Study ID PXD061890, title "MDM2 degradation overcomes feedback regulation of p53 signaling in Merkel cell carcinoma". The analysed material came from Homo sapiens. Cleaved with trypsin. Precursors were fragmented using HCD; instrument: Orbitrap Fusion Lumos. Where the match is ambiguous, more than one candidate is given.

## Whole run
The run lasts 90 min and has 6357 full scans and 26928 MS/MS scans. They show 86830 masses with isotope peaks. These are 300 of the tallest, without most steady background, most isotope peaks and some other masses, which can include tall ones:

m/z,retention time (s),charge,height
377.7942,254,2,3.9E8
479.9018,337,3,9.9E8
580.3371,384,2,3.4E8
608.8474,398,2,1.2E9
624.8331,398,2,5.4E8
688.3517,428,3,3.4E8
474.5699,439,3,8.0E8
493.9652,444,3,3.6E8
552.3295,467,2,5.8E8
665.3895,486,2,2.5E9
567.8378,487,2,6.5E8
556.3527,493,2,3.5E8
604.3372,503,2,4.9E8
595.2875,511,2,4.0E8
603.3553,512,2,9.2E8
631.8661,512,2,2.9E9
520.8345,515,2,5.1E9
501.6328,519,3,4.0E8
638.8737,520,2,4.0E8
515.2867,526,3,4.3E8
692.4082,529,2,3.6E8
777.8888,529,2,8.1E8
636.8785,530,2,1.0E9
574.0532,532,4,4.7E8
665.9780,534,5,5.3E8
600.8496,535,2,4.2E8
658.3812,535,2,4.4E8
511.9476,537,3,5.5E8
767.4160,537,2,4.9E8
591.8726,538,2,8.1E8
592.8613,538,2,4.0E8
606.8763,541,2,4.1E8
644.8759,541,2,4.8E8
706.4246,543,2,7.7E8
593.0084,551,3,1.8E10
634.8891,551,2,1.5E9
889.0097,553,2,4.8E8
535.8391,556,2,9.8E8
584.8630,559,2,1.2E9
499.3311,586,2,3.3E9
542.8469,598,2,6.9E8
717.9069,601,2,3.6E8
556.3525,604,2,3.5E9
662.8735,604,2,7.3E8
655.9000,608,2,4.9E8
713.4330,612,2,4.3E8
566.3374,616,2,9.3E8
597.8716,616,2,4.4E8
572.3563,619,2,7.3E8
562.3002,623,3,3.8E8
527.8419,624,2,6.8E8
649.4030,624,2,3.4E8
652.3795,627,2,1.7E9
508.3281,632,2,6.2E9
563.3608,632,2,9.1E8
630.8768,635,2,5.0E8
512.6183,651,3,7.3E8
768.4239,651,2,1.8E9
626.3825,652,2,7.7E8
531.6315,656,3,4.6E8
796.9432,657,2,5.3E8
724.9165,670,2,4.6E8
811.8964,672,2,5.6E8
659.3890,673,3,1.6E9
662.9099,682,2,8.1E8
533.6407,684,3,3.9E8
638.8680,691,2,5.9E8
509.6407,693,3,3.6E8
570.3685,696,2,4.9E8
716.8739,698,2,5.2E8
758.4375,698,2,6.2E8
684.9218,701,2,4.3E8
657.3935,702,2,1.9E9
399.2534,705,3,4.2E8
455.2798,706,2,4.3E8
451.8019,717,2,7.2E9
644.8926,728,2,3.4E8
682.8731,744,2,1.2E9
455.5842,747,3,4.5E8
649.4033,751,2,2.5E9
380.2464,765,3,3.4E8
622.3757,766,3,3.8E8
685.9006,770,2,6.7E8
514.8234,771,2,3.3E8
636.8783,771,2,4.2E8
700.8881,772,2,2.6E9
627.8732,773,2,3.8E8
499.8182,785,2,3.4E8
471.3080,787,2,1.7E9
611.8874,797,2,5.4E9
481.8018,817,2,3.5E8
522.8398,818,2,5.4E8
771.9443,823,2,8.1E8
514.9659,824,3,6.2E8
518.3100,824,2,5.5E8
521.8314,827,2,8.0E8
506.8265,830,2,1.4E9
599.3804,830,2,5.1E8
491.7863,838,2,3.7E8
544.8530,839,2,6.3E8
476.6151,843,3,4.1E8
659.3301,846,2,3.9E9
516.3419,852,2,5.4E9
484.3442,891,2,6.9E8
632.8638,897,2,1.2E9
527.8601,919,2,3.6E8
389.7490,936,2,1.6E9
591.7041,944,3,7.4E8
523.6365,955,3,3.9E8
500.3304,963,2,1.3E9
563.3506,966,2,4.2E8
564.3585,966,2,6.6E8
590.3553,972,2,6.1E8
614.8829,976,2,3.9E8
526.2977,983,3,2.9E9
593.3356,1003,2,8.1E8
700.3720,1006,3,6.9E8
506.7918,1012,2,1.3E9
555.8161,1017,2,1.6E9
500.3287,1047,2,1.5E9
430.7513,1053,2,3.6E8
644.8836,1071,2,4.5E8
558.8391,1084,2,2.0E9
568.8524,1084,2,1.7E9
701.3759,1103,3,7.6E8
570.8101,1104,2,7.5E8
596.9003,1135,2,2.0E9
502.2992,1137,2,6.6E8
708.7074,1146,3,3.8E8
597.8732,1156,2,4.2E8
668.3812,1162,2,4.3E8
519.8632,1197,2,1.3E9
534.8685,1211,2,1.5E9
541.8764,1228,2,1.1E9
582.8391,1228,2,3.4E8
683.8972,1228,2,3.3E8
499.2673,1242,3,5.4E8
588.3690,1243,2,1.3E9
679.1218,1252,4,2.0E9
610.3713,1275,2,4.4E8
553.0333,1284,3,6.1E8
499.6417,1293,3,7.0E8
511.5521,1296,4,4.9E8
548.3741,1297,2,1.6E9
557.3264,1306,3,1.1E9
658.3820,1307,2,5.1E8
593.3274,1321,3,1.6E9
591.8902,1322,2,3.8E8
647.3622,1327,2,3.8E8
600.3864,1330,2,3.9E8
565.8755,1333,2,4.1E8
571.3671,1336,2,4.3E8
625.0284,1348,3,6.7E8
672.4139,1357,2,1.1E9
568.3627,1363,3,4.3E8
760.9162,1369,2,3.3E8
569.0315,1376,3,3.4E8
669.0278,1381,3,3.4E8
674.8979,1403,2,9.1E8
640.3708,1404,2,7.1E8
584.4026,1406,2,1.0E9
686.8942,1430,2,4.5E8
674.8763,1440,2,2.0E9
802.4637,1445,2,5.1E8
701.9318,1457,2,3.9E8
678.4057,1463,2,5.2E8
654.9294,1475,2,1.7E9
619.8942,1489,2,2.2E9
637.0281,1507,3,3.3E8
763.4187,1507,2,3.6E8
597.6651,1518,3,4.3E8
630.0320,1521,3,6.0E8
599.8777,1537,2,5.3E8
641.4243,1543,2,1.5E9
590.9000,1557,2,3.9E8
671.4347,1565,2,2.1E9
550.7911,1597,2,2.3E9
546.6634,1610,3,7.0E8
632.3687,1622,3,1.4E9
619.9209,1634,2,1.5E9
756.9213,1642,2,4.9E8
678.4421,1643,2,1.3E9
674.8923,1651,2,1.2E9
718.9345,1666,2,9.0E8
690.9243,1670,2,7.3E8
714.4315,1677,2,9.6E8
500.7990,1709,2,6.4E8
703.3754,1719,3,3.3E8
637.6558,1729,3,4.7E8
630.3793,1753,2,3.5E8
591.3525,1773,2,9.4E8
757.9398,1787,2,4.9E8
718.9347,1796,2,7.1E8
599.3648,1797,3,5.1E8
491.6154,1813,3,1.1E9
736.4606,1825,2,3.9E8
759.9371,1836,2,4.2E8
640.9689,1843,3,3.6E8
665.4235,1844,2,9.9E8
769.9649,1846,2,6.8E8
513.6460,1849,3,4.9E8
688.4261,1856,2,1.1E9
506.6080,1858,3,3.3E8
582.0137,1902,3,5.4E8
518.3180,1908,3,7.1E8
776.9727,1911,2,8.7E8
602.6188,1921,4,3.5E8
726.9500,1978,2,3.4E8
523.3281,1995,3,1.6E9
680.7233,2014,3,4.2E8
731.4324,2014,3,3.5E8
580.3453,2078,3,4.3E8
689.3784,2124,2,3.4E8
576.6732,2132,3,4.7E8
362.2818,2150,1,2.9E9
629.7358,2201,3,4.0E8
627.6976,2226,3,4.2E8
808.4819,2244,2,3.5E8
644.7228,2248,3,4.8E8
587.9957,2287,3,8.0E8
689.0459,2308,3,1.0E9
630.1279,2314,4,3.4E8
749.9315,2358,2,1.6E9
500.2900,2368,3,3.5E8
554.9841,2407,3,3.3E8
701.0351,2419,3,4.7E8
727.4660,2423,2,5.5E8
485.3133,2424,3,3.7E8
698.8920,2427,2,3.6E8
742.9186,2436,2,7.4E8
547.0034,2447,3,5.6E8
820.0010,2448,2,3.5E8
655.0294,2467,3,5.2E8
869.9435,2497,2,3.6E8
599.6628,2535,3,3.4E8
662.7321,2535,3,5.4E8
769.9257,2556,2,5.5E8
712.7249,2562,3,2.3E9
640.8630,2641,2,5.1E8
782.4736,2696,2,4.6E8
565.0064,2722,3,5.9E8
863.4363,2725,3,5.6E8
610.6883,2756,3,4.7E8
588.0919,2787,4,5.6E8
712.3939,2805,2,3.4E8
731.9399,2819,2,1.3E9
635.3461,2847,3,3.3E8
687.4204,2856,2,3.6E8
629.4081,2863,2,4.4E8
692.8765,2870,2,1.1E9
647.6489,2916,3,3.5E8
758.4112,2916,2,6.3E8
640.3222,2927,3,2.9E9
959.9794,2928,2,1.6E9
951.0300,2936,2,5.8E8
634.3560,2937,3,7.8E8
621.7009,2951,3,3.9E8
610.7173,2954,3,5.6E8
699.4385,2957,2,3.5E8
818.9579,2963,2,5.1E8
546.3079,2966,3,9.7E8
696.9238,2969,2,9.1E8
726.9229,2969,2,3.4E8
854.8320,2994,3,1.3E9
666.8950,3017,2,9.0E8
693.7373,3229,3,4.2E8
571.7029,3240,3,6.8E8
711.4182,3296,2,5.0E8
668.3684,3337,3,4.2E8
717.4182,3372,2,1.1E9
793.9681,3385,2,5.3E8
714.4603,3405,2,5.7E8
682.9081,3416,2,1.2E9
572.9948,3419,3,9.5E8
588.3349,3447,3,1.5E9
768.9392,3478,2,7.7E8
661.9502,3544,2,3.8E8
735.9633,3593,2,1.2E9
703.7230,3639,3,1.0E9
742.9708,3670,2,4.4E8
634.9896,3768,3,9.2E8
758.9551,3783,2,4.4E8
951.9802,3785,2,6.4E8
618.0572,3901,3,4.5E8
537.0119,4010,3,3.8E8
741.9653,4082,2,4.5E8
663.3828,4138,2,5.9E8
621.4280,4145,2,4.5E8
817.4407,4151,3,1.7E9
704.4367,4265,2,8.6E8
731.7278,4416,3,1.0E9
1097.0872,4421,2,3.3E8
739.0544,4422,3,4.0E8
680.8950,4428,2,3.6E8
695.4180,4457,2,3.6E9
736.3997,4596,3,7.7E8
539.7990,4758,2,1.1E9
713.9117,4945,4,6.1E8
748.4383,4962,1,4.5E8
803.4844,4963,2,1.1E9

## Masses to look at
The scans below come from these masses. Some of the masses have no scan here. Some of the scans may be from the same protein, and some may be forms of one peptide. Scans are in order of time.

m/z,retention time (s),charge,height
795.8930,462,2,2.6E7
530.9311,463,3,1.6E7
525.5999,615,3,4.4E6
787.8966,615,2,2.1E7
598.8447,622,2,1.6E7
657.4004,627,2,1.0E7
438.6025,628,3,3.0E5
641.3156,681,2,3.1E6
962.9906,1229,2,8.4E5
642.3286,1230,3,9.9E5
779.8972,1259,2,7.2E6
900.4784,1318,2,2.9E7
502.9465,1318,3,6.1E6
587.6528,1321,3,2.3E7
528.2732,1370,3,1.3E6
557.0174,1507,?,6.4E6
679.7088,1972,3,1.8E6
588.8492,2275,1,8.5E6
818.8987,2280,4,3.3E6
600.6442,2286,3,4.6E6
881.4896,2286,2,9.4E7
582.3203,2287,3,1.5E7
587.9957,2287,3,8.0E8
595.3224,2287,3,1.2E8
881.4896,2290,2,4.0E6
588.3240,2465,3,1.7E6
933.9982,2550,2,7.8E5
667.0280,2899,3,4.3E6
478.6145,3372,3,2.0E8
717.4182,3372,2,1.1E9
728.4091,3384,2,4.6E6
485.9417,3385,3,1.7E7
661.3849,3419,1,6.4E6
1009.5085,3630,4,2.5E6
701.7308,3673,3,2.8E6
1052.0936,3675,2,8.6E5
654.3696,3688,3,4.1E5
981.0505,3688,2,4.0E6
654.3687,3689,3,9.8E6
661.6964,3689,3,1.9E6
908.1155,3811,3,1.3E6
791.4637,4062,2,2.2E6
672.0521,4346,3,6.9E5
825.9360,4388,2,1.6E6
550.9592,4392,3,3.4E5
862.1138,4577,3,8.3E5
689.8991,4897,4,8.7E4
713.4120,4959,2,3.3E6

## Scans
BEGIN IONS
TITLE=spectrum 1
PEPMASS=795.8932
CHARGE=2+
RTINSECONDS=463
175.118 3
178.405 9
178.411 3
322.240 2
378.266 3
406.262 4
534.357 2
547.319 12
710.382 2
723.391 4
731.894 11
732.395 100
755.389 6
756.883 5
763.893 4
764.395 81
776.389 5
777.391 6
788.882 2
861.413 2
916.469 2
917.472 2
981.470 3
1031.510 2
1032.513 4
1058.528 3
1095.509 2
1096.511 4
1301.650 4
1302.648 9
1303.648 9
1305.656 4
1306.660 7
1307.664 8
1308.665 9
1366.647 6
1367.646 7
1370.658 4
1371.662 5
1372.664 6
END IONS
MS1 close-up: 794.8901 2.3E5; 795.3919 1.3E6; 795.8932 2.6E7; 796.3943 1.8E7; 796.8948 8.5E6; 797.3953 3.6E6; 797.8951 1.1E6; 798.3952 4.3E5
What each peak is: 175.118: y1 | 547.319: y5 | 406.262: b1 | 378.266: a1 | 763.893: parent-CH4SO^2+
Matches:
* [+304.2071]-TM[+15.9949]ATM[+15.9949]GDTLASR (highly likely, 90%)

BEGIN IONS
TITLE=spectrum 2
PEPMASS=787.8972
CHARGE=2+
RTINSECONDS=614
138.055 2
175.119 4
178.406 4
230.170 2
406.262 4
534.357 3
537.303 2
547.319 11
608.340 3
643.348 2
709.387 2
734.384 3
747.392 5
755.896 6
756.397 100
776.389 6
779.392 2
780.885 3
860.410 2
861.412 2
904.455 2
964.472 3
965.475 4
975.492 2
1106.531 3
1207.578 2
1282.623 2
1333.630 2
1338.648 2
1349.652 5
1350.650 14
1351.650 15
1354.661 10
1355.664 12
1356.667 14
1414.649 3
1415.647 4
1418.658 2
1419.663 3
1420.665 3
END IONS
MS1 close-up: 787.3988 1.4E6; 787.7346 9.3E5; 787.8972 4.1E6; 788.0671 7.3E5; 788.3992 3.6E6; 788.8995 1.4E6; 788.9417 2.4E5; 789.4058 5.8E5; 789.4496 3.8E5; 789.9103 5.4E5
Relative to scan 1, the neutral mass is about 15.99 Da lighter. Shared peaks include that scan's b1, y1 and y5.
What each peak is: 175.119: y1 | 547.319: y5 | 406.262: b1 | 537.303: b2 | 608.340: b3 | 709.387: b4 | 964.472: b7-CH4SO | 755.896: parent-CH4SO^2+
Matches:
* [+304.2071]-TMATM[+15.9949]GDTLASR (highly likely, 90%)

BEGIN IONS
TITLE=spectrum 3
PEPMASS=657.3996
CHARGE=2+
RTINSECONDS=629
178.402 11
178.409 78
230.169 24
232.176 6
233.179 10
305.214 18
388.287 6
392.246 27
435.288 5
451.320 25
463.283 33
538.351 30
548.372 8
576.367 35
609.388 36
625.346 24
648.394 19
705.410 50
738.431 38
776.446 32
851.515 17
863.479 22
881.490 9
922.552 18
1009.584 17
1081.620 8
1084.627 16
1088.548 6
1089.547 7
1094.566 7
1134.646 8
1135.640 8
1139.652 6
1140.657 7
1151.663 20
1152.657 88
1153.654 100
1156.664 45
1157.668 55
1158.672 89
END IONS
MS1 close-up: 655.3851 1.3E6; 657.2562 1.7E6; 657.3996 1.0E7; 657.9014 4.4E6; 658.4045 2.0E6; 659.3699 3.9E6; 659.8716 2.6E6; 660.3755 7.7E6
What each peak is: 451.320: y1 | 538.351: y2 | 609.388: y3 | 738.431: y4 | 851.515: y5 | 922.552: y6 | 392.246: b1 | 463.283: b2 | 576.367: b3 | 705.410: b4 | 776.446: b5 | 863.479: b6 | 435.288: a2 | 548.372: a3 | 648.394: parent-H2O^2+ | 305.214: whole tag
Matches:
* [+304.2071]-SAIEASK[+304.2071] (almost certain, 99%)

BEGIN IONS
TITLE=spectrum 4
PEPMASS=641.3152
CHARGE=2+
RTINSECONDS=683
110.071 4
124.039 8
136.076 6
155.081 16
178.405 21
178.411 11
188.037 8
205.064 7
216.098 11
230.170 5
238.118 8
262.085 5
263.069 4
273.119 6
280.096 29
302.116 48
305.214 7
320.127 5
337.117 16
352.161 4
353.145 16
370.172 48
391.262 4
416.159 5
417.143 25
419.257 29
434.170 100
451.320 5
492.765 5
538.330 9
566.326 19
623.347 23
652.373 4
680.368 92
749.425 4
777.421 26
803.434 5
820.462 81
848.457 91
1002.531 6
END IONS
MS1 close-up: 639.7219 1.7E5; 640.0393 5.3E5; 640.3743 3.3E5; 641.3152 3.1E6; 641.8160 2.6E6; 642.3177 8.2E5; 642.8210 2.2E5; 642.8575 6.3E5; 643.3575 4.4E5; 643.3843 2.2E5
What each peak is: 280.096: y2 | 337.117: y3 | 434.170: y4 | 419.257: b1 | 566.326: b2 | 623.347: b3 | 680.368: b4 | 777.421: b5 | 848.457: b6 | 1002.531: b8 | 216.098: y2-CH4SO | 262.085: y2-H2O | 263.069: y2-NH3 | 273.119: y3-CH4SO | 370.172: y4-CH4SO | 416.159: y4-H2O | 417.143: y4-NH3 | 391.262: a1 | 538.330: a2 | 652.373: a4 | 749.425: a5 | 820.462: a6 | 155.081: internal GP | 205.064: internal GM[+15.9949] | 302.116: internal PGM[+15.9949] | 305.214: whole tag
Matches:
* [+304.2071]-NFGGPAPGM[+15.9949]N (almost certain, 99%)

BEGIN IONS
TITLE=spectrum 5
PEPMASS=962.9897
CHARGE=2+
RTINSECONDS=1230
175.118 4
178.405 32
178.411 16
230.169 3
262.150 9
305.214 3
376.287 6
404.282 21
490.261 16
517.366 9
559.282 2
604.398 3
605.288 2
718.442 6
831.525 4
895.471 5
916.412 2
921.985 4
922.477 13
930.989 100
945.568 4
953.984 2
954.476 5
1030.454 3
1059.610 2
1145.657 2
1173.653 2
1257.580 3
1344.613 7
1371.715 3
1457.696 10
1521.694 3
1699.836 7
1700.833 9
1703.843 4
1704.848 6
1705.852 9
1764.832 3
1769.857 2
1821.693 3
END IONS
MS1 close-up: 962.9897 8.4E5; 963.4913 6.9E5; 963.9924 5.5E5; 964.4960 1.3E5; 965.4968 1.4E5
What each peak is: 175.118: y1 | 262.150: y2 | 490.261: y4 | 605.288: y5 | 1521.694: y13 | 404.282: b1 | 517.366: b2 | 604.398: b3 | 718.442: b4 | 831.525: b5 | 945.568: b6 | 1059.610: b7 | 1173.653: b8 | 916.412: y8-CH4SO | 1030.454: y9-CH4SO | 1257.580: y11-CH4SO | 1344.613: y12-CH4SO | 1457.696: y13-CH4SO | 1371.715: b10-CH4SO | 376.287: a1 | 1145.657: a8 | 930.989: parent-CH4SO^2+ | 953.984: parent-H2O^2+ | 954.476: parent-NH3^2+ | 305.214: whole tag
Matches:
* [+304.2071]-VLSNLNNNM[+15.9949]DVESR (almost certain, 99%)

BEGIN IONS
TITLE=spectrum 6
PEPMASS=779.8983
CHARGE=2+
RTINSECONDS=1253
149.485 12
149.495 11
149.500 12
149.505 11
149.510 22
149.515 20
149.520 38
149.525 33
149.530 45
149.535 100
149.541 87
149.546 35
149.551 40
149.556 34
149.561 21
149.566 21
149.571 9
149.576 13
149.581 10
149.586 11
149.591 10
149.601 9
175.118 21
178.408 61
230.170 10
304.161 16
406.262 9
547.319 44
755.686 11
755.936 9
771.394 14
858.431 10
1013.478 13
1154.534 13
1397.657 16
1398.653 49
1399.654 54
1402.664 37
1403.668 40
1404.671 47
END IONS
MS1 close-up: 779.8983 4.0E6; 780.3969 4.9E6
Compared with scan 2, this peptide measures about 16.00 Da lighter. Recurring here: scan 2's b1, y1 and y5.
What each peak is: 175.118: y1 | 547.319: y5 | 406.262: b1 | 771.394: parent-NH3^2+
Matches:
* [+304.2071]-TMATMGDTLASR (highly likely, 90%)

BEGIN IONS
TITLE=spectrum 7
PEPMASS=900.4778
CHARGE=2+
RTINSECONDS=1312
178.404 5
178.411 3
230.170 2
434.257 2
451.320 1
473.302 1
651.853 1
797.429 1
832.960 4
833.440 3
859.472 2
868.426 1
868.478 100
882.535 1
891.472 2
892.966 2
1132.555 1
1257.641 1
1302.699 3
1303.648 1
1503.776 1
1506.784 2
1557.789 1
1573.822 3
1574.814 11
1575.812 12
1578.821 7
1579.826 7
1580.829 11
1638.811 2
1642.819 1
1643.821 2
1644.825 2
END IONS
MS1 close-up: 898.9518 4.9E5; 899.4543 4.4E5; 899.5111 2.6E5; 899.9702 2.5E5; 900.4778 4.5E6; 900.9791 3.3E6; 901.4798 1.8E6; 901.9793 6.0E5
What each peak is: no assignments
Matches: unidentified

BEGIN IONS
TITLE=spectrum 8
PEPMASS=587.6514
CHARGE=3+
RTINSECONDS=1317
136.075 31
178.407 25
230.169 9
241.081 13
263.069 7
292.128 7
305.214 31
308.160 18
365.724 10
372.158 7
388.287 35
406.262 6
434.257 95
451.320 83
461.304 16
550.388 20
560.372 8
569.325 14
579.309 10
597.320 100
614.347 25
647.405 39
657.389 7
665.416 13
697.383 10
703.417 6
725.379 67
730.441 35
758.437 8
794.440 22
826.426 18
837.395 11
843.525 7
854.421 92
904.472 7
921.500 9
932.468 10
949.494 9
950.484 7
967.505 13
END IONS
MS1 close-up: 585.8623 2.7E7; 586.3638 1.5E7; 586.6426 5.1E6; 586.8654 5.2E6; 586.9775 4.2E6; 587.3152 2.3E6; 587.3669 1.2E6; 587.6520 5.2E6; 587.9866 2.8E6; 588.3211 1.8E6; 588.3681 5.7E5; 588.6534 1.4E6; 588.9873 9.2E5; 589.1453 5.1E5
What each peak is: 451.320: y1 | 550.388: y2 | 647.405: y3 | 794.440: y4 | 434.257: b1 | 597.320: b2 | 725.379: b3 | 854.421: b4 | 967.505: b5 | 730.441: y4-CH4SO | 843.525: y5-CH4SO | 579.309: b2-H2O | 837.395: b4-NH3 | 949.494: b5-H2O | 950.484: b5-NH3 | 406.262: a1 | 569.325: a2 | 697.383: a3 | 826.426: a4 | 292.128: internal YQ | 136.075: immonium Y | 305.214: whole tag
Matches:
* [+304.2071]-EYQELM[+15.9949]N[-17.0265]VK[+304.2071] (highly likely, 90%)

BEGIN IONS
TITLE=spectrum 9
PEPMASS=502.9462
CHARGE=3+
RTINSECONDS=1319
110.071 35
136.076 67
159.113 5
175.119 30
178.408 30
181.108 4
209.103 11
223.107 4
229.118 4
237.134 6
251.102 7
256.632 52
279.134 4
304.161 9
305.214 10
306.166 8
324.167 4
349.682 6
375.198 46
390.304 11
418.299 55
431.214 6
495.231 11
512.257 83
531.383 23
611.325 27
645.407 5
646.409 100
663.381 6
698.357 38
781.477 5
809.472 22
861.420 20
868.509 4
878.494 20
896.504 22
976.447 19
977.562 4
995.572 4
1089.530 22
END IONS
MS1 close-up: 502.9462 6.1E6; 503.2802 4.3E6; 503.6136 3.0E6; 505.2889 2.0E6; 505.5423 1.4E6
What each peak is: 175.119: y1 | 304.161: y2 | 375.198: y3 | 512.257: y4 | 256.632: y4^2+ | 611.325: y5 | 306.166: y5^2+ | 698.357: y6 | 349.682: y6^2+ | 861.420: y7 | 431.214: y7^2+ | 976.447: y8 | 1089.530: y9 | 418.299: b1 | 531.383: b2 | 646.409: b3 | 809.472: b4 | 896.504: b5 | 995.572: b6 | 495.231: y4-NH3 | 878.494: b5-H2O | 977.562: b6-H2O | 390.304: a1 | 781.477: a4 | 868.509: a5 | 181.108: internal HA-CO | 209.103: internal HA | 223.107: internal YS-CO | 229.118: internal LD | 237.134: internal VH | 251.102: internal YS | 324.167: internal SVH | 110.071: immonium H | 136.076: immonium Y | 305.214: whole tag
Matches:
* [+304.2071]-ILDYSVHAER (almost certain, 99%)

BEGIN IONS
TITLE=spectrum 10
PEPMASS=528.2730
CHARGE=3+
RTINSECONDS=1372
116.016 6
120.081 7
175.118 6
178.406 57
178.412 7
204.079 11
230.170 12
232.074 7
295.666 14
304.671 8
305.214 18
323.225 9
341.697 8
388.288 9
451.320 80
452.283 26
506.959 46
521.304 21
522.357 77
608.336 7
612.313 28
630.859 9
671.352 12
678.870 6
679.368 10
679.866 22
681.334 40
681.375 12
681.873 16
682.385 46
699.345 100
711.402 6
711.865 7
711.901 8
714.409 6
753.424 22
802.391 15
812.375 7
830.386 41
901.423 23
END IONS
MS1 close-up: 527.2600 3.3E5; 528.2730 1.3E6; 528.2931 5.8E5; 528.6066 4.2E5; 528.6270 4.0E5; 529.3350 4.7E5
What each peak is: 451.320: y1 | 522.357: y2 | 682.385: y3 | 341.697: y3^2+ | 753.424: y4 | 452.283: b1 | 612.313: b2 | 699.345: b3 | 830.386: b4 | 901.423: b5 | 681.334: b3-H2O | 812.375: b4-H2O | 671.352: a3 | 802.391: a4 | 204.079: internal AC[+57.0215]-CO | 232.074: internal AC[+57.0215] | 120.081: immonium F | 305.214: whole tag
Matches:
* [+304.2071]-FC[+57.0215]SMAC[+57.0215]AK[+304.2071] (almost certain, 99%)

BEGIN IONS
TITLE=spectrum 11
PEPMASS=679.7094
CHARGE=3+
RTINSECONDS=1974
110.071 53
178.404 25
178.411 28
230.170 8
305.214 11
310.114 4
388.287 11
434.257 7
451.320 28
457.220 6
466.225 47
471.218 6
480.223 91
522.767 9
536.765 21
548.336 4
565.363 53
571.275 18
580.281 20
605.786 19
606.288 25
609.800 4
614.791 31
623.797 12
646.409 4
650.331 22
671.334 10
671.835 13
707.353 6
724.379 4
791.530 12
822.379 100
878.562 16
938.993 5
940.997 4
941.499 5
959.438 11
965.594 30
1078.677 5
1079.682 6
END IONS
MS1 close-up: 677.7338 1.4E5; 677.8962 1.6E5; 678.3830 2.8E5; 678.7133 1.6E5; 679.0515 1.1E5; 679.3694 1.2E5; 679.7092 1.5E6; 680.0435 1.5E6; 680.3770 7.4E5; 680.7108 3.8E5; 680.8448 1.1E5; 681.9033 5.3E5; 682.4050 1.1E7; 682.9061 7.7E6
What each peak is: 451.320: y1 | 565.363: y2 | 791.530: y4 | 878.562: y5 | 965.594: y6 | 1078.677: y7 | 434.257: b1 | 650.331: b3 | 707.353: b4 | 822.379: b5 | 959.438: b6 | 480.223: b6^2+ | 536.765: b7^2+ | 580.281: b8^2+ | 623.797: b9^2+ | 548.336: y2-NH3 | 471.218: b6-H2O^2+ | 571.275: b8-H2O^2+ | 614.791: b9-H2O^2+ | 671.334: b10-H2O^2+ | 310.114: internal GDH | 110.071: immonium H | 305.214: whole tag | 671.835: b10-H2O^2+ 13C | 1079.682: y7 13C
Matches:
* [+304.2071]-ETDGDHLSSLLNK[+304.2071] (almost certain, 99%)

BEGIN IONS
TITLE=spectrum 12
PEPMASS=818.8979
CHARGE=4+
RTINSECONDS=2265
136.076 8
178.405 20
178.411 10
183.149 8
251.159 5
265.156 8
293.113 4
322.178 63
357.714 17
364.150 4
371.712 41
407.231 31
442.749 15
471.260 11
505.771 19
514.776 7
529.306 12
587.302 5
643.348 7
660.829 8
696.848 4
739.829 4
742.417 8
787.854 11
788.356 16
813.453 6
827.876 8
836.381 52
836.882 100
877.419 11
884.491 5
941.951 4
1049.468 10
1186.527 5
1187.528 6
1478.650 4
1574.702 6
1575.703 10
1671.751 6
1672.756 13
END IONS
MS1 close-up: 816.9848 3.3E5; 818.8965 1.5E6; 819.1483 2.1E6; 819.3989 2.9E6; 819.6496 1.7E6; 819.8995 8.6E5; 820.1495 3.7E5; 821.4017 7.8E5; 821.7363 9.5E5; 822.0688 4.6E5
What each peak is: 877.419: y7 | 1049.468: y9 | 1186.527: y10 | 1574.702: y14 | 787.854: y14^2+ | 1671.751: y15 | 836.381: y15^2+ | 529.306: b2 | 265.156: b2^2+ | 643.348: b3 | 322.178: b3^2+ | 742.417: b4 | 371.712: b4^2+ | 813.453: b5 | 407.231: b5^2+ | 884.491: b6 | 442.749: b6^2+ | 471.260: b7^2+ | 514.776: b8^2+ | 660.829: b10^2+ | 505.771: b8-H2O^2+ | 587.302: b9-H2O^2+ | 293.113: internal YE | 364.150: internal YEA | 136.076: immonium Y | 788.356: y14^2+ 13C | 836.882: y15^2+ 13C | 1187.528: y10 13C | 1575.703: y14 13C
Matches:
* [+304.2071]-SHNVAAGSYEAPLPPGSFHGDFAYGTYR (highly likely, 90%)

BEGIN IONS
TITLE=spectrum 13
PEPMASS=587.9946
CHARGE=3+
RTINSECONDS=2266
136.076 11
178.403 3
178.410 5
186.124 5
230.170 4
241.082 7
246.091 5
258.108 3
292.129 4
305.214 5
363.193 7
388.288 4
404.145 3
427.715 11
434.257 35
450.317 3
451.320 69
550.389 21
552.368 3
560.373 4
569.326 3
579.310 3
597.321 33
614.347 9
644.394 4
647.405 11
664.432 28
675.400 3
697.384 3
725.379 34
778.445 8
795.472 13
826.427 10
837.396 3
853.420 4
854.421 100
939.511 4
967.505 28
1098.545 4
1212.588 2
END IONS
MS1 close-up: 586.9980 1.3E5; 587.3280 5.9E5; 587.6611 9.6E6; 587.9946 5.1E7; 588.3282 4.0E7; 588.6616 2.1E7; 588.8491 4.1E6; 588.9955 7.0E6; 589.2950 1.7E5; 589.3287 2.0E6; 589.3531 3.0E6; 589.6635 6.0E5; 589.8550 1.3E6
Compared with scan 8, this peptide measures about 1.03 Da heavier. The peaks in common include scan 8's b1, b2, b3, b4, b5, y1 and y2. Shifted by that mass: scan 8's y4 to 795.472.
What each peak is: 451.320: y1 | 550.389: y2 | 664.432: y3 | 795.472: y4 | 434.257: b1 | 597.321: b2 | 725.379: b3 | 854.421: b4 | 967.505: b5 | 1098.545: b6 | 1212.588: b7 | 647.405: y3-NH3 | 778.445: y4-NH3 | 579.310: b2-H2O | 837.396: b4-NH3 | 569.326: a2 | 697.384: a3 | 826.427: a4 | 939.511: a5 | 246.091: internal MN | 258.108: internal QE | 292.129: internal YQ | 136.076: immonium Y | 305.214: whole tag
Matches:
* [+304.2071]-EYQELMNVK[+304.2071] (almost certain, 99%)

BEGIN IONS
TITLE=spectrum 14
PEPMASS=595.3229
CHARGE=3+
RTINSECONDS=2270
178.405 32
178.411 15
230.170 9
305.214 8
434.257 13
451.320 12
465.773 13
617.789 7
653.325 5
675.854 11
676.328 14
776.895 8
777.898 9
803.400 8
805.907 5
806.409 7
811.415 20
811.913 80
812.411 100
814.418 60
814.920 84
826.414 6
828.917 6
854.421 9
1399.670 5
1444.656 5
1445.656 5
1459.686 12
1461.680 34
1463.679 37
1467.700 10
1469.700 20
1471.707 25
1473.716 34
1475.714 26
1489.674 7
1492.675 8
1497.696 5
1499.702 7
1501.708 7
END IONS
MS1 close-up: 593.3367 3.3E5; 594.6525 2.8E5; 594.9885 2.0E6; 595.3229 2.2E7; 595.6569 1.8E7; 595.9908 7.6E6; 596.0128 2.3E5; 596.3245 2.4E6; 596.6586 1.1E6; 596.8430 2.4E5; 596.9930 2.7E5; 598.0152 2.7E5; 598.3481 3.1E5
What each peak is: no assignments
Matches: unidentified

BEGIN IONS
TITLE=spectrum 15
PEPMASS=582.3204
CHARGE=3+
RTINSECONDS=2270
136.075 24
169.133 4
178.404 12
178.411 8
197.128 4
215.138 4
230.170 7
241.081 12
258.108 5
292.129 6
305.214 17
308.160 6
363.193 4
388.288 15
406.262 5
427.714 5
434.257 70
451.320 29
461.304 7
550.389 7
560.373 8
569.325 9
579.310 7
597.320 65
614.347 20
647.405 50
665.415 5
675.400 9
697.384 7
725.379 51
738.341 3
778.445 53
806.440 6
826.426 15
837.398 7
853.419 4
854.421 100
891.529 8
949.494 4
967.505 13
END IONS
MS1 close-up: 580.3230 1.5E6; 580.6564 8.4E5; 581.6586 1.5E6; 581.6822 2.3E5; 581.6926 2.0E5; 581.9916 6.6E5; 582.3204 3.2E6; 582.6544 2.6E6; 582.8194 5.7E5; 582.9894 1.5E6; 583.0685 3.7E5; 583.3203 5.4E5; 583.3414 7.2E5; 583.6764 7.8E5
Compared with scan 8, this peptide measures about 15.99 Da lighter. Shared peaks include scan 8's b1, b2, b3, b4, b5, y1, y2 and y3. Shifted by that mass: that scan's y4 to 778.445.
What each peak is: 451.320: y1 | 550.389: y2 | 647.405: y3 | 778.445: y4 | 891.529: y5 | 434.257: b1 | 597.320: b2 | 725.379: b3 | 854.421: b4 | 967.505: b5 | 579.310: b2-H2O | 837.398: b4-NH3 | 949.494: b5-H2O | 406.262: a1 | 569.325: a2 | 697.384: a3 | 826.426: a4 | 258.108: internal QE | 292.129: internal YQ | 136.075: immonium Y | 305.214: whole tag
Matches:
* [+304.2071]-EYQELMN[-17.0265]VK[+304.2071] (more likely than not, 75%)

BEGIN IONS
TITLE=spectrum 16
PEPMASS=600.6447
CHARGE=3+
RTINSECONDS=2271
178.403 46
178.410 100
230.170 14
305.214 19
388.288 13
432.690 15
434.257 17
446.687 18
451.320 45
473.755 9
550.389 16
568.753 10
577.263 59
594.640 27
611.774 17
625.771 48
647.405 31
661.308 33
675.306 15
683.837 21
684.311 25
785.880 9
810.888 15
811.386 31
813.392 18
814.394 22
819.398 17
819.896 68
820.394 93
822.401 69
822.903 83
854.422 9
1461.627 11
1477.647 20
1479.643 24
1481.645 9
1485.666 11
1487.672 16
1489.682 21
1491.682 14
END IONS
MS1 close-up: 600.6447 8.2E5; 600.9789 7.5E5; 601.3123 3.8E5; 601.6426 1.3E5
What each peak is: no assignments
Matches: unassigned

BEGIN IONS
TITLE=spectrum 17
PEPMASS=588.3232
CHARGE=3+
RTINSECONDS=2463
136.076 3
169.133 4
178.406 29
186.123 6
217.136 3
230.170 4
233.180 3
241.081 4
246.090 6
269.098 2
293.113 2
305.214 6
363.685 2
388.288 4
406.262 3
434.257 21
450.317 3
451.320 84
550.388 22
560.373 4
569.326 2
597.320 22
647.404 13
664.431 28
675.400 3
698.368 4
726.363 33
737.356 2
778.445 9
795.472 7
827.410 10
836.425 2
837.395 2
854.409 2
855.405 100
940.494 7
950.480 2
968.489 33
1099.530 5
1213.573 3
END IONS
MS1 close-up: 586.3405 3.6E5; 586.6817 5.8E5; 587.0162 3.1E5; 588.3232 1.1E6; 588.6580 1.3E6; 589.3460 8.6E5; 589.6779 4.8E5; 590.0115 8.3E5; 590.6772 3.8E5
Relative to scan 13, the neutral mass is about 0.99 Da heavier. Recurring here: that scan's b1, b2, y1, y2, y3 and y4. Shifted by that mass: that scan's b3 to 726.363, b4 to 855.405, b5 to 968.489, b6 to 1099.530, b7 to 1213.573.
What each peak is: 451.320: y1 | 550.388: y2 | 664.431: y3 | 795.472: y4 | 434.257: b1 | 597.320: b2 | 726.363: b3 | 855.405: b4 | 968.489: b5 | 1099.530: b6 | 1213.573: b7 | 647.404: y3-NH3 | 778.445: y4-NH3 | 837.395: b4-H2O | 950.480: b5-H2O | 406.262: a1 | 569.326: a2 | 698.368: a3 | 827.410: a4 | 940.494: a5 | 246.090: internal MN | 293.113: internal YQ[+0.9840] | 136.076: immonium Y | 305.214: whole tag
Matches:
* [+304.2071]-EYQ[+0.9840]ELMNVK[+304.2071] (almost certain, 99%)

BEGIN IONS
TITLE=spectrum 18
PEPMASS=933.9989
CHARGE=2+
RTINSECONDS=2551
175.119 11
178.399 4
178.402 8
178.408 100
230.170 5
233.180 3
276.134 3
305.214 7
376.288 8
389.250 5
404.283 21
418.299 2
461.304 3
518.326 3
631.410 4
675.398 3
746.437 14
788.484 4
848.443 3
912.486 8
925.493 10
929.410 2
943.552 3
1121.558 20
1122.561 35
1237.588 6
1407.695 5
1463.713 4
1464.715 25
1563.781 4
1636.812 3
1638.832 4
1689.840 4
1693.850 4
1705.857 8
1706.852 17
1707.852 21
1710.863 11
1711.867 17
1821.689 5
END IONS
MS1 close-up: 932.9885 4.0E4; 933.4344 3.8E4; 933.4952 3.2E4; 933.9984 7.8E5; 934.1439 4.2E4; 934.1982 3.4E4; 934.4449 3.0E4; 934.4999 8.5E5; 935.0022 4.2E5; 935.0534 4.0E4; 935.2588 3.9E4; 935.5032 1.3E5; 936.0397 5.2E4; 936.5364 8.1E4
What each peak is: 175.119: y1 | 389.250: y3 | 848.443: y7 | 1121.558: y9 | 1463.713: y13 | 404.283: b1 | 461.304: b2 | 518.326: b3 | 631.410: b4 | 746.437: b5 | 376.288: a1 | 305.214: whole tag
Matches:
* [+304.2071]-VGGLDWSTTQETLR (almost certain, 99%)

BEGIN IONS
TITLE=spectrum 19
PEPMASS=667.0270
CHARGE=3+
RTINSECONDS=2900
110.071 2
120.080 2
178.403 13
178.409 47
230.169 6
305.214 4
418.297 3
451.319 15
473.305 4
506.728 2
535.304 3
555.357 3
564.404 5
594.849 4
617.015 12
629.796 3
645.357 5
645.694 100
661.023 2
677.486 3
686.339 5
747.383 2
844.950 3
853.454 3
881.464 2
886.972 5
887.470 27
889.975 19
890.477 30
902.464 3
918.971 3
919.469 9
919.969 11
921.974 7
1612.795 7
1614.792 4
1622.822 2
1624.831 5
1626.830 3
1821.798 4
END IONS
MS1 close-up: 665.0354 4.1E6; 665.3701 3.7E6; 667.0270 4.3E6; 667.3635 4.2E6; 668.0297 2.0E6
What each peak is: 451.319: y1 | 564.404: y2 | 677.486: y3 | 594.849: y7^2+ | 535.304: b2 | 747.383: b4-CH4SO | 645.694: parent-CH4SO^3+ | 661.023: parent-H2O^3+ | 120.080: immonium F | 305.214: whole tag
Matches:
* [+304.2071]-TEM[+15.9949]ENEFVLIK[+304.2071] with a sodium ion in place of a proton (+21.982 Da) (unlocalised) (about even, 40%)

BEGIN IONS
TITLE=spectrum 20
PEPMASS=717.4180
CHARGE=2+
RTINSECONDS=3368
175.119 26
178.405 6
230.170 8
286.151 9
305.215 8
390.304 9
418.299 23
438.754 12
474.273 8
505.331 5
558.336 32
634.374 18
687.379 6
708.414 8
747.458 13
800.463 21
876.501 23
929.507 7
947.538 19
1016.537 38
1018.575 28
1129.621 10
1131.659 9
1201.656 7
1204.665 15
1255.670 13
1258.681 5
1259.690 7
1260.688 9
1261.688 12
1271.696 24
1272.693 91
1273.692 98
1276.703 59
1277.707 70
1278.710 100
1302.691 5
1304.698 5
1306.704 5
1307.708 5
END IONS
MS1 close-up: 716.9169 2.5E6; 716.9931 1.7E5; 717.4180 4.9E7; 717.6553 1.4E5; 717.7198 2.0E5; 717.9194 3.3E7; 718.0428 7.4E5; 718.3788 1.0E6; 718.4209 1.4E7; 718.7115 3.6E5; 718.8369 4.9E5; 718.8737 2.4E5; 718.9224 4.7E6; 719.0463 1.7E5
What each peak is: 175.119: y1 | 558.336: y5 | 687.379: y6 | 800.463: y7 | 929.507: y8 | 1016.537: y9 | 418.299: b1 | 505.331: b2 | 634.374: b3 | 747.458: b4 | 876.501: b5 | 947.538: b6 | 1018.575: b7 | 1131.659: b8 | 286.151: y2-NH3 | 390.304: a1 | 708.414: parent-H2O^2+ | 305.215: whole tag
Matches:
* [+304.2071]-LSELEAALQR (almost certain, 99%)

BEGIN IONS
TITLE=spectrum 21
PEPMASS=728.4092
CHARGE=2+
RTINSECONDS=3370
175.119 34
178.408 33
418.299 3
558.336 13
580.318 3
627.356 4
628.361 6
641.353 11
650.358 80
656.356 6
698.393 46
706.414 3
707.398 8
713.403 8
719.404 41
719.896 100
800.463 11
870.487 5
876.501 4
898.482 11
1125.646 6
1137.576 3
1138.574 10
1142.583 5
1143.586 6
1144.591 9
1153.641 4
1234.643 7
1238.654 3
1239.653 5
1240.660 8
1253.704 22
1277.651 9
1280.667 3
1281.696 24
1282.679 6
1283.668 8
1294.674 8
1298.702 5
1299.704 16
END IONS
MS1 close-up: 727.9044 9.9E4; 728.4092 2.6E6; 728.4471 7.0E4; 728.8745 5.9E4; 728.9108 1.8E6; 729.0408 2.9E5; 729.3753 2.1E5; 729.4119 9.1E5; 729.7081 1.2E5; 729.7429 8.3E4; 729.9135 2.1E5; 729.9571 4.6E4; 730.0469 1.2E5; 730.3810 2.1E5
Compared with scan 20, the neutral mass is about 21.98 Da heavier. The peaks in common include scan 20's b1, y1, y5 and y7. Moved by the same mass: that scan's b3 to 656.356, b5 to 898.482, b8 to 1153.641.
What each peak is: 175.119: y1 | 558.336: y5 | 800.463: y7 | 418.299: b1 | 656.356: b3 | 898.482: b5 | 1153.641: b8 | 1281.696: b9 | 628.361: a3 | 870.487: a5 | 1125.646: a8 | 1253.704: a9 | 719.404: parent-H2O^2+ | 719.896: parent-NH3^2+
Matches:
* [+304.2071]-LSELEAALQR + a sodium ion in place of a proton (+21.982 Da) (site open) (highly likely, 90%)

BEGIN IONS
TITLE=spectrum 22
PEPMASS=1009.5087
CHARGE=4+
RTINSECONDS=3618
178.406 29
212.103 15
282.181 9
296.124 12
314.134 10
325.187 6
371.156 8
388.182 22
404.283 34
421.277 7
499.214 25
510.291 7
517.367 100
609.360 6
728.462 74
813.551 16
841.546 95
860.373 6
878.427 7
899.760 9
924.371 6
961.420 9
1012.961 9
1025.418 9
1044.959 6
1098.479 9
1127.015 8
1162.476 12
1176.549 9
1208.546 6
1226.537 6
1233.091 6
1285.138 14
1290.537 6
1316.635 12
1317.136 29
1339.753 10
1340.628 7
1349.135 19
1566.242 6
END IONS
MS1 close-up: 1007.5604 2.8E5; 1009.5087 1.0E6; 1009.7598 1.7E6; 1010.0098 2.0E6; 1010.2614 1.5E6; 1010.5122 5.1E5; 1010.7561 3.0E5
What each peak is: 924.371: y7 | 1025.418: y8 | 1162.476: y9 | 1290.537: y10 | 404.283: b1 | 517.367: b2 | 728.462: b4 | 841.546: b5 | 1339.753: b10 | 860.373: y7-CH4SO | 961.420: y8-CH4SO | 1098.479: y9-CH4SO | 1226.537: y10-CH4SO | 813.551: a5 | 212.103: internal PN | 282.181: internal PAL | 296.124: internal PSE-H2O | 314.134: internal PSE | 325.187: internal IPN | 371.156: internal PSEG | 499.214: internal PSEGQ | 510.291: internal PALVE | 609.360: internal PALVEV
Matches:
* [+304.2071]-VIPNLPSEGQPALVEVHSM[+15.9949]EALLQHTSEQEEM[+15.9949]R (highly likely, 90%)

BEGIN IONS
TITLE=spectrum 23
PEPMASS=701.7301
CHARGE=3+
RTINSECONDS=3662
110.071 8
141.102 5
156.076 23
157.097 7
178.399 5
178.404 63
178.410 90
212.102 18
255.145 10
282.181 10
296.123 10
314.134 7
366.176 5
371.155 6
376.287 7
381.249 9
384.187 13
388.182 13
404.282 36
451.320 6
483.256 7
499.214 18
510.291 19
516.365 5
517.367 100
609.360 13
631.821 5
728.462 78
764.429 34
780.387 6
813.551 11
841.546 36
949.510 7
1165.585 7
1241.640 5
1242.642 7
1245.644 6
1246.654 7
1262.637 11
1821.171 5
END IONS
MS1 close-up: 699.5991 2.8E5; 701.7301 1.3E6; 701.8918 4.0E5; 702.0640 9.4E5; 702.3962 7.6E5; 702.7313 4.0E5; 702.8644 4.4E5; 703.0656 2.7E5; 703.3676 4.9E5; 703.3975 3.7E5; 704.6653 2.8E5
Compared with scan 22, the neutral mass is about 1931.84 Da lighter. Shared peaks include scan 22's b1, b2, b4 and b5.
What each peak is: 156.076: y1 | 255.145: y2 | 384.187: y3 | 483.256: y4 | 764.429: y7 | 949.510: y9 | 1165.585: y11 | 1262.637: y12 | 631.821: y12^2+ | 404.282: b1 | 517.367: b2 | 728.462: b4 | 841.546: b5 | 366.176: y3-H2O | 376.287: a1 | 813.551: a5 | 212.102: internal PN | 282.181: internal PAL | 296.123: internal PSE-H2O | 314.134: internal PSE | 371.155: internal PSEG | 381.249: internal PALV | 499.214: internal PSEGQ | 510.291: internal PALVE | 609.360: internal PALVEV | 110.071: immonium H
Matches:
* [+304.2071]-VIPNLPSEGQPALVEVH (almost certain, 99%)

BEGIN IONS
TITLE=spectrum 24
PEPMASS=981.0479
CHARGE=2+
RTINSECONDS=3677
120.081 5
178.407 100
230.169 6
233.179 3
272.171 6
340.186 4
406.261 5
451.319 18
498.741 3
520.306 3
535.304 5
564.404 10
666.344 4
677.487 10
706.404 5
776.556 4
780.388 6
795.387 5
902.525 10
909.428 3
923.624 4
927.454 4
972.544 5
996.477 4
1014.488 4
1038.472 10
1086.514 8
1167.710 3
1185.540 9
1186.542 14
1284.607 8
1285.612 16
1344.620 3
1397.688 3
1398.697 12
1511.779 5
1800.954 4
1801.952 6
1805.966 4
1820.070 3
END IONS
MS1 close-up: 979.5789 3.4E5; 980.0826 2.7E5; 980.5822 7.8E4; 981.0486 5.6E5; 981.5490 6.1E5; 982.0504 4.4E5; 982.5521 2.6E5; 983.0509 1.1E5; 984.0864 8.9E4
What each peak is: 451.319: y1 | 564.404: y2 | 677.487: y3 | 776.556: y4 | 923.624: y5 | 406.261: b1 | 535.304: b2 | 666.344: b3 | 795.387: b4 | 909.428: b5 | 1038.472: b6 | 1185.540: b7 | 1284.607: b8 | 1397.688: b9 | 120.081: immonium F
Matches:
* [+304.2071]-TEMENEFVLIK[+304.2071] (almost certain, 99%)

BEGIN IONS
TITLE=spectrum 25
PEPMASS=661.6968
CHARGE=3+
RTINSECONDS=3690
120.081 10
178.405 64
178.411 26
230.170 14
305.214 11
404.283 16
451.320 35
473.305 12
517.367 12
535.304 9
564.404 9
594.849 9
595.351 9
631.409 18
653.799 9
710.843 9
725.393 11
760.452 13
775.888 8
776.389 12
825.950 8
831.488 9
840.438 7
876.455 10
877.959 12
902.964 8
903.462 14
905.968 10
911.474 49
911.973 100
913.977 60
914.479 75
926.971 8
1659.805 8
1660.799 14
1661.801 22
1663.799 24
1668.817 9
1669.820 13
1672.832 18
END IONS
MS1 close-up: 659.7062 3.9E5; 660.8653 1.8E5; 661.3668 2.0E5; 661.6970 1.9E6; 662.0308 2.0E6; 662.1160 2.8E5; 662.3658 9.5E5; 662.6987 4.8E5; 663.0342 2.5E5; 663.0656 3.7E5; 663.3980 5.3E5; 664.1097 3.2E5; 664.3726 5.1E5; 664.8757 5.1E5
What each peak is: 451.320: y1 | 564.404: y2 | 594.849: y7^2+ | 535.304: b2 | 120.081: immonium F | 305.214: whole tag | 595.351: y7^2+ 13C
Matches:
* [+304.2071]-TEMENEFVLIK[+304.2071] + a sodium ion in place of a proton (+21.982 Da) (site open) (about even, 40%)

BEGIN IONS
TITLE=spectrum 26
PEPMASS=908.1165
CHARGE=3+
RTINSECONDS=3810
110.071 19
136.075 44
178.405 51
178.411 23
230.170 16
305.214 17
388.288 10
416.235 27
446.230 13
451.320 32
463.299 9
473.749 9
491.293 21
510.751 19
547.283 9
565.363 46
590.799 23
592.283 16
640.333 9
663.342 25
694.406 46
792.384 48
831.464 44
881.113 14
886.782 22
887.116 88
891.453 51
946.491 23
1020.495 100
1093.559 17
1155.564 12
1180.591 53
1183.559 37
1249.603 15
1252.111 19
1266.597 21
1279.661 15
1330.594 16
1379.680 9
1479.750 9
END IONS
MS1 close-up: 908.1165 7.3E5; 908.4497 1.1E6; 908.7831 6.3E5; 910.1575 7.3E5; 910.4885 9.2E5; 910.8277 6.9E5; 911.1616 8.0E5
What each peak is: 451.320: y1 | 565.363: y2 | 694.406: y3 | 831.464: y4 | 416.235: y4^2+ | 946.491: y5 | 473.749: y5^2+ | 1093.559: y6 | 547.283: y6^2+ | 1180.591: y7 | 590.799: y7^2+ | 1279.661: y8 | 640.333: y8^2+ | 491.293: b1 | 663.342: b3 | 792.384: b4 | 891.453: b5 | 1020.495: b6 | 1183.559: b7 | 1330.594: b8 | 1266.597: b8-CH4SO | 1379.680: b9-CH4SO | 463.299: a1 | 1155.564: a7 | 886.782: parent-CH4SO^3+ | 110.071: immonium H | 136.075: immonium Y | 305.214: whole tag
Matches:
* [+304.2071]-WGDEVEYM[+15.9949]LVSFDHENK[+304.2071] (almost certain, 99%)

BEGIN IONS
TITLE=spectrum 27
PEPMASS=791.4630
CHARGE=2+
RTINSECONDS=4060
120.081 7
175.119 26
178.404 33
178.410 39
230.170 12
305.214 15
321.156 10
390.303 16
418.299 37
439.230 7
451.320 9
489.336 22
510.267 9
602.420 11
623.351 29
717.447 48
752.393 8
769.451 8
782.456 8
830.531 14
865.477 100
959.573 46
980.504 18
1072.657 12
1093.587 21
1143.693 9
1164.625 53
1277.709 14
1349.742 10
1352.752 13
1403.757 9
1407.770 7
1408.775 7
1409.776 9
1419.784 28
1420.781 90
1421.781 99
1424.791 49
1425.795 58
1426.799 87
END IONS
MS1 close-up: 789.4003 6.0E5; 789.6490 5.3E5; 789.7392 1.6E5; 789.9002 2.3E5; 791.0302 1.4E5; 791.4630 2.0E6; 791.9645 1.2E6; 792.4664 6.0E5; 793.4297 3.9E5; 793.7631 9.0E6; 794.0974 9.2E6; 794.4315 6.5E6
What each peak is: 175.119: y1 | 439.230: y3 | 510.267: y4 | 623.351: y5 | 752.393: y6 | 865.477: y7 | 980.504: y8 | 1093.587: y9 | 1164.625: y10 | 418.299: b1 | 489.336: b2 | 602.420: b3 | 717.447: b4 | 830.531: b5 | 959.573: b6 | 1072.657: b7 | 1143.693: b8 | 321.156: y2-NH3 | 390.303: a1 | 782.456: parent-H2O^2+ | 305.214: whole tag
Matches:
* [+304.2071]-LALDIEIATYR (about even, 50%)
* [+304.2071]-LALDLEIATYR (about even, 50%)

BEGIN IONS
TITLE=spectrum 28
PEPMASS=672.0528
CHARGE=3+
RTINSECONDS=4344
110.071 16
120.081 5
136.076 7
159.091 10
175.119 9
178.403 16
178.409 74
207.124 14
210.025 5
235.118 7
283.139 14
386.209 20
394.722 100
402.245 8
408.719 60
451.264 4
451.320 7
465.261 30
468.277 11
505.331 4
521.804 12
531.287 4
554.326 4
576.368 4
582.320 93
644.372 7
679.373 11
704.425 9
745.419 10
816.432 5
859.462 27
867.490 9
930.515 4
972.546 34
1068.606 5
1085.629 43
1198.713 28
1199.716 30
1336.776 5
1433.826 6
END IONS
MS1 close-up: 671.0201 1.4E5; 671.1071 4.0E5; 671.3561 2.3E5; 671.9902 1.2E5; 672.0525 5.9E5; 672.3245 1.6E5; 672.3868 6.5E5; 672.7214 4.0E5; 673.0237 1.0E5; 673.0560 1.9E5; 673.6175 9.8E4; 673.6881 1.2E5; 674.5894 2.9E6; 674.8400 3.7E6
What each peak is: 175.119: y1 | 402.245: y3 | 531.287: y4 | 644.372: y5 | 745.419: y6 | 859.462: y7 | 972.546: y8 | 1085.629: y9 | 1198.713: y10 | 468.277: b1 | 582.320: b2 | 679.373: b3 | 816.432: b4 | 408.719: b4^2+ | 465.261: b5^2+ | 521.804: b6^2+ | 1068.606: y9-NH3 | 554.326: a2 | 207.124: internal PH-CO | 235.118: internal PH | 110.071: immonium H | 136.076: immonium Y | 1199.716: y10 13C
Matches:
* [+304.2071]-YNPHLLLNTLENLR (almost certain, 99%)

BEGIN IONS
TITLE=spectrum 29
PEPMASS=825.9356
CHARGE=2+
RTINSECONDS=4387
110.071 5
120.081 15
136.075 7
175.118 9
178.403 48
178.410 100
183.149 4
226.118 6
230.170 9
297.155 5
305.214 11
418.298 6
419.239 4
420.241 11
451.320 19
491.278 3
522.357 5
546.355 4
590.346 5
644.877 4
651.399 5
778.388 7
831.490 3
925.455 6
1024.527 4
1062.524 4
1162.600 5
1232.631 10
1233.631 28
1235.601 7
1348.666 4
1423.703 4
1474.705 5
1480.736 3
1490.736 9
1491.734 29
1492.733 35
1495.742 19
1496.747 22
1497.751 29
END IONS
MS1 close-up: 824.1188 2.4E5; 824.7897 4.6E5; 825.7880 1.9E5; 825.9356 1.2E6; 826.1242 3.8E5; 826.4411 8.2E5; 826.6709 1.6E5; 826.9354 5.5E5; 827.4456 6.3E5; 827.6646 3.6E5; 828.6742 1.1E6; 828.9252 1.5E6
What each peak is: 175.118: y1 | 420.241: b1 | 491.278: b2 | 590.346: b3 | 831.490: b5 | 120.081: immonium F | 136.075: immonium Y | 305.214: whole tag
Matches:
* [+304.2071]-DAVLQGMFYFR (highly likely, 90%)

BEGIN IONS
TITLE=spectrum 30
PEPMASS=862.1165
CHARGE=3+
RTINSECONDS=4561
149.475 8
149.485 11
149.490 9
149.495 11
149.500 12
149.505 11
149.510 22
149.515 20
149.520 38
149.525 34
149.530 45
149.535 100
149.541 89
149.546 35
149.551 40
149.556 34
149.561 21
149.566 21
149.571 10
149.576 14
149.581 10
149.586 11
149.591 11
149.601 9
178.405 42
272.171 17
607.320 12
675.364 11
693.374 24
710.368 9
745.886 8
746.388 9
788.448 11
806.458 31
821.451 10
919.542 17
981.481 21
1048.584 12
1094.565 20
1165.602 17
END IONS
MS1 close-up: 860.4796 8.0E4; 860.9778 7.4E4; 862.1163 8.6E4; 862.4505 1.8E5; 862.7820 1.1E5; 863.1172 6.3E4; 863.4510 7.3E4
What each peak is: 272.171: y2 | 607.320: y5 | 821.451: y7 | 981.481: y8 | 1094.565: y9 | 1165.602: y10 | 693.374: b4 | 806.458: b5 | 919.542: b6 | 1048.584: b7 | 675.364: b4-H2O | 788.448: b5-H2O
Matches:
* [+304.2071]-EATSILEENQALC[+57.0215]TITSFPR (almost certain, 99%)

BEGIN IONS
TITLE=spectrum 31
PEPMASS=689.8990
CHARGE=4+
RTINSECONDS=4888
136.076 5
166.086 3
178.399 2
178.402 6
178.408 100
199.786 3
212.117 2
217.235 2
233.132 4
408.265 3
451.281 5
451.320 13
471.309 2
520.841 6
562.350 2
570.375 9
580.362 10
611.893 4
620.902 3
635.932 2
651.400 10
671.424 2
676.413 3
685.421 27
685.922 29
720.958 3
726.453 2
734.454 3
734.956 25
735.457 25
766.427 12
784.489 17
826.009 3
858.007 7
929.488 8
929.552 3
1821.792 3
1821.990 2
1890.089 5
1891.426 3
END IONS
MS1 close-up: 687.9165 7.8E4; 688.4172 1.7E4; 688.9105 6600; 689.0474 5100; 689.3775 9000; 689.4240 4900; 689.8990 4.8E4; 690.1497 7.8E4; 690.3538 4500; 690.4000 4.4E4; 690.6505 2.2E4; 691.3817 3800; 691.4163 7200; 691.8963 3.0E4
What each peak is: 451.320: y1 | 580.362: y2 | 651.400: y3 | 766.427: y4 | 929.488: y5 | 471.309: b3^2+ | 520.841: b4^2+ | 570.375: b5^2+ | 620.902: b6^2+ | 685.421: b7^2+ | 734.956: b8^2+ | 784.489: b9^2+ | 858.007: b10^2+ | 562.350: y2-H2O | 611.893: b6-H2O^2+ | 676.413: b7-H2O^2+ | 136.076: immonium Y | 685.922: b7^2+ 13C | 735.457: b8^2+ 13C
Matches:
* [+304.2071]-K[+304.2071]FGVVTEVVM[+15.9949]IYDAEK[+304.2071] (almost certain, 99%)

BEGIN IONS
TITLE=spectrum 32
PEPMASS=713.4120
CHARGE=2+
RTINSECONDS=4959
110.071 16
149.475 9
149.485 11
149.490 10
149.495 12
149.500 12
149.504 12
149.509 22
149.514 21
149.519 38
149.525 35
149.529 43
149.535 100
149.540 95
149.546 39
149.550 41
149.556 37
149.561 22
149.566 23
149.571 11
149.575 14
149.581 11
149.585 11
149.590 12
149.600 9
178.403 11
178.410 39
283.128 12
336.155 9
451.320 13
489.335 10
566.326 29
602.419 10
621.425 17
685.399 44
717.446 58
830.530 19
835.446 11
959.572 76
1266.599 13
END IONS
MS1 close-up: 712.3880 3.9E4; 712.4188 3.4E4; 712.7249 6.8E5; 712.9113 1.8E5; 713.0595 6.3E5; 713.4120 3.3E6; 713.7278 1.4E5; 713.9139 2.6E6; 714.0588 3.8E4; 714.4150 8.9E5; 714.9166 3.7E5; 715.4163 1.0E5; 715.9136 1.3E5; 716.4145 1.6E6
What each peak is: 283.128: y2 | 489.335: b2 | 602.419: b3 | 717.446: b4 | 830.530: b5 | 959.572: b6 | 336.155: y3-H2O
Matches:
* [+304.2071]-LALDIEIATY (about even, 50%)
* [+304.2071]-LALDLEIATY (about even, 50%)

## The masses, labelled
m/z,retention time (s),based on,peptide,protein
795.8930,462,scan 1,[+304.2071]-TM[+15.9949]ATM[+15.9949]GDTLASR,SEC16A
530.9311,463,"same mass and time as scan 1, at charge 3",[+304.2071]-TM[+15.9949]ATM[+15.9949]GDTLASR,SEC16A
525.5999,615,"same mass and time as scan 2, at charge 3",[+304.2071]-TMATM[+15.9949]GDTLASR,SEC16A
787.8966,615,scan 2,[+304.2071]-TMATM[+15.9949]GDTLASR,SEC16A
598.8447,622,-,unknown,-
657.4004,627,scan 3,[+304.2071]-SAIEASK[+304.2071],HEATR6
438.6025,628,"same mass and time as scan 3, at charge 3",[+304.2071]-SAIEASK[+304.2071],HEATR6
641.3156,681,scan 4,[+304.2071]-NFGGPAPGM[+15.9949]N,IPO7
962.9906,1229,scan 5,[+304.2071]-VLSNLNNNM[+15.9949]DVESR,SEC16A
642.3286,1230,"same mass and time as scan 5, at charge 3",[+304.2071]-VLSNLNNNM[+15.9949]DVESR,SEC16A
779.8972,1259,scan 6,[+304.2071]-TMATMGDTLASR,SEC16A
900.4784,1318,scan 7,unknown,-
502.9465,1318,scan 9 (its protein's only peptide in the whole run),[+304.2071]-ILDYSVHAER,CNPY4 (rests on one peptide)
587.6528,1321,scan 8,[+304.2071]-EYQELM[+15.9949]N[-17.0265]VK[+304.2071],KRT8 (or a close relative)
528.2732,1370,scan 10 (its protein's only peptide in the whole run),[+304.2071]-FC[+57.0215]SMAC[+57.0215]AK[+304.2071],PHC2 (rests on one peptide)
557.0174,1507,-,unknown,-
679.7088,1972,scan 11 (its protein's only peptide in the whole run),[+304.2071]-ETDGDHLSSLLNK[+304.2071],DNAAF2 (rests on one peptide)
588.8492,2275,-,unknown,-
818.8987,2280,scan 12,[+304.2071]-SHNVAAGSYEAPLPPGSFHGDFAYGTYR,SEC16A
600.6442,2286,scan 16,unknown,-
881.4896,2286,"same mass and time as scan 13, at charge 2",[+304.2071]-EYQELMNVK[+304.2071],KRT8 (or a close relative)
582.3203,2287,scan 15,[+304.2071]-EYQELMN[-17.0265]VK[+304.2071] (uncertain),"KRT8 (or a close relative), if the peptide is right"
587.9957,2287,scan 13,[+304.2071]-EYQELMNVK[+304.2071],KRT8 (or a close relative)
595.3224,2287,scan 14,unknown,-
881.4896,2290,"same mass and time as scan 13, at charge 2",[+304.2071]-EYQELMNVK[+304.2071],KRT8 (or a close relative)
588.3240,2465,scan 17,[+304.2071]-EYQ[+0.9840]ELMNVK[+304.2071],KRT8 (or a close relative)
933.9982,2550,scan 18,[+304.2071]-VGGLDWSTTQETLR,DAZAP1
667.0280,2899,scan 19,"[+304.2071]-TEM[+15.9949]ENEFVLIK[+304.2071] and a sodium ion in place of a proton (+21.982 Da), position not fixed by the fragments (only a guess)","KRT8 (or a close relative), if the peptide is right"
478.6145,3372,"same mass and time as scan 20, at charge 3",[+304.2071]-LSELEAALQR,KRT8 (or a close relative)
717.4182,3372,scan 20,[+304.2071]-LSELEAALQR,KRT8 (or a close relative)
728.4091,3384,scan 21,"[+304.2071]-LSELEAALQR, carrying a sodium ion in place of a proton (+21.982 Da) at an undetermined site",KRT8 (or a close relative)
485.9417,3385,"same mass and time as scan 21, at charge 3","[+304.2071]-LSELEAALQR plus a sodium ion in place of a proton (+21.982 Da), site not determined",KRT8 (or a close relative)
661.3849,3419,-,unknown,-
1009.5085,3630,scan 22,[+304.2071]-VIPNLPSEGQPALVEVHSM[+15.9949]EALLQHTSEQEEM[+15.9949]R,SEC16A
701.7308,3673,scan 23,[+304.2071]-VIPNLPSEGQPALVEVH,SEC16A
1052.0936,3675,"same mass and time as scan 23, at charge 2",[+304.2071]-VIPNLPSEGQPALVEVH,SEC16A
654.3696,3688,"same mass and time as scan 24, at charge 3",[+304.2071]-TEMENEFVLIK[+304.2071],KRT8 (or a close relative)
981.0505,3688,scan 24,[+304.2071]-TEMENEFVLIK[+304.2071],KRT8 (or a close relative)
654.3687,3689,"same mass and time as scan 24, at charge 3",[+304.2071]-TEMENEFVLIK[+304.2071],KRT8 (or a close relative)
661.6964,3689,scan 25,[+304.2071]-TEMENEFVLIK[+304.2071] with a sodium ion in place of a proton (+21.982 Da) (unlocalised) (only a guess),"KRT8 (or a close relative), if the peptide is right"
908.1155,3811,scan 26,[+304.2071]-WGDEVEYM[+15.9949]LVSFDHENK[+304.2071],GCLC
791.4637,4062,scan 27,[+304.2071]-LALDIEIATYR (I or L uncertain),KRT8 (or a close relative)
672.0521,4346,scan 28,[+304.2071]-YNPHLLLNTLENLR,IPO7
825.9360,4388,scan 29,[+304.2071]-DAVLQGMFYFR,GCLC
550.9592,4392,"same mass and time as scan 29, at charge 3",[+304.2071]-DAVLQGMFYFR,GCLC
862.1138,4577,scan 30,[+304.2071]-EATSILEENQALC[+57.0215]TITSFPR,GCLC
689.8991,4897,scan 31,[+304.2071]-K[+304.2071]FGVVTEVVM[+15.9949]IYDAEK[+304.2071],DAZAP1
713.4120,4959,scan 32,[+304.2071]-LALDIEIATY (I or L uncertain),KRT8 (or a close relative)

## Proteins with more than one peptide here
- Scans 1, 2, 5, 6, 12, 22 and 23: 5 peptides of Protein transport protein Sec16A (SEC16A, O15027). These scans cover residues 1382-1409, 1463-1495 and 1708-1733 of its 2357 residues.
- Scans 4 and 28: 2 peptides of Importin-7 (IPO7, O95373). These scans cover residues 792-805 and 1029-1038 of its 1038 residues.
- Scans 8, 13, 17, 20, 21, 24, 27 and 32: 5 peptides of Keratin, type II cytoskeletal 8 (KRT8, P05787). These scans cover residues 187-197, 353-362 and 373-392 of its 483 residues. 3 of the peptides could also come from a close relative. Scans 15, 19 and 25 may belong here too.
- Scans 18 and 31: 2 peptides of DAZ-associated protein 1 (DAZAP1, Q96EP5). These scans cover residues 14-27 and 135-150 of its 407 residues.
- Scans 26, 29 and 30: 3 peptides of Glutamate--cysteine ligase catalytic subunit (GCLC, P48506). These scans cover residues 47-63, 130-149 and 477-487 of its 637 residues.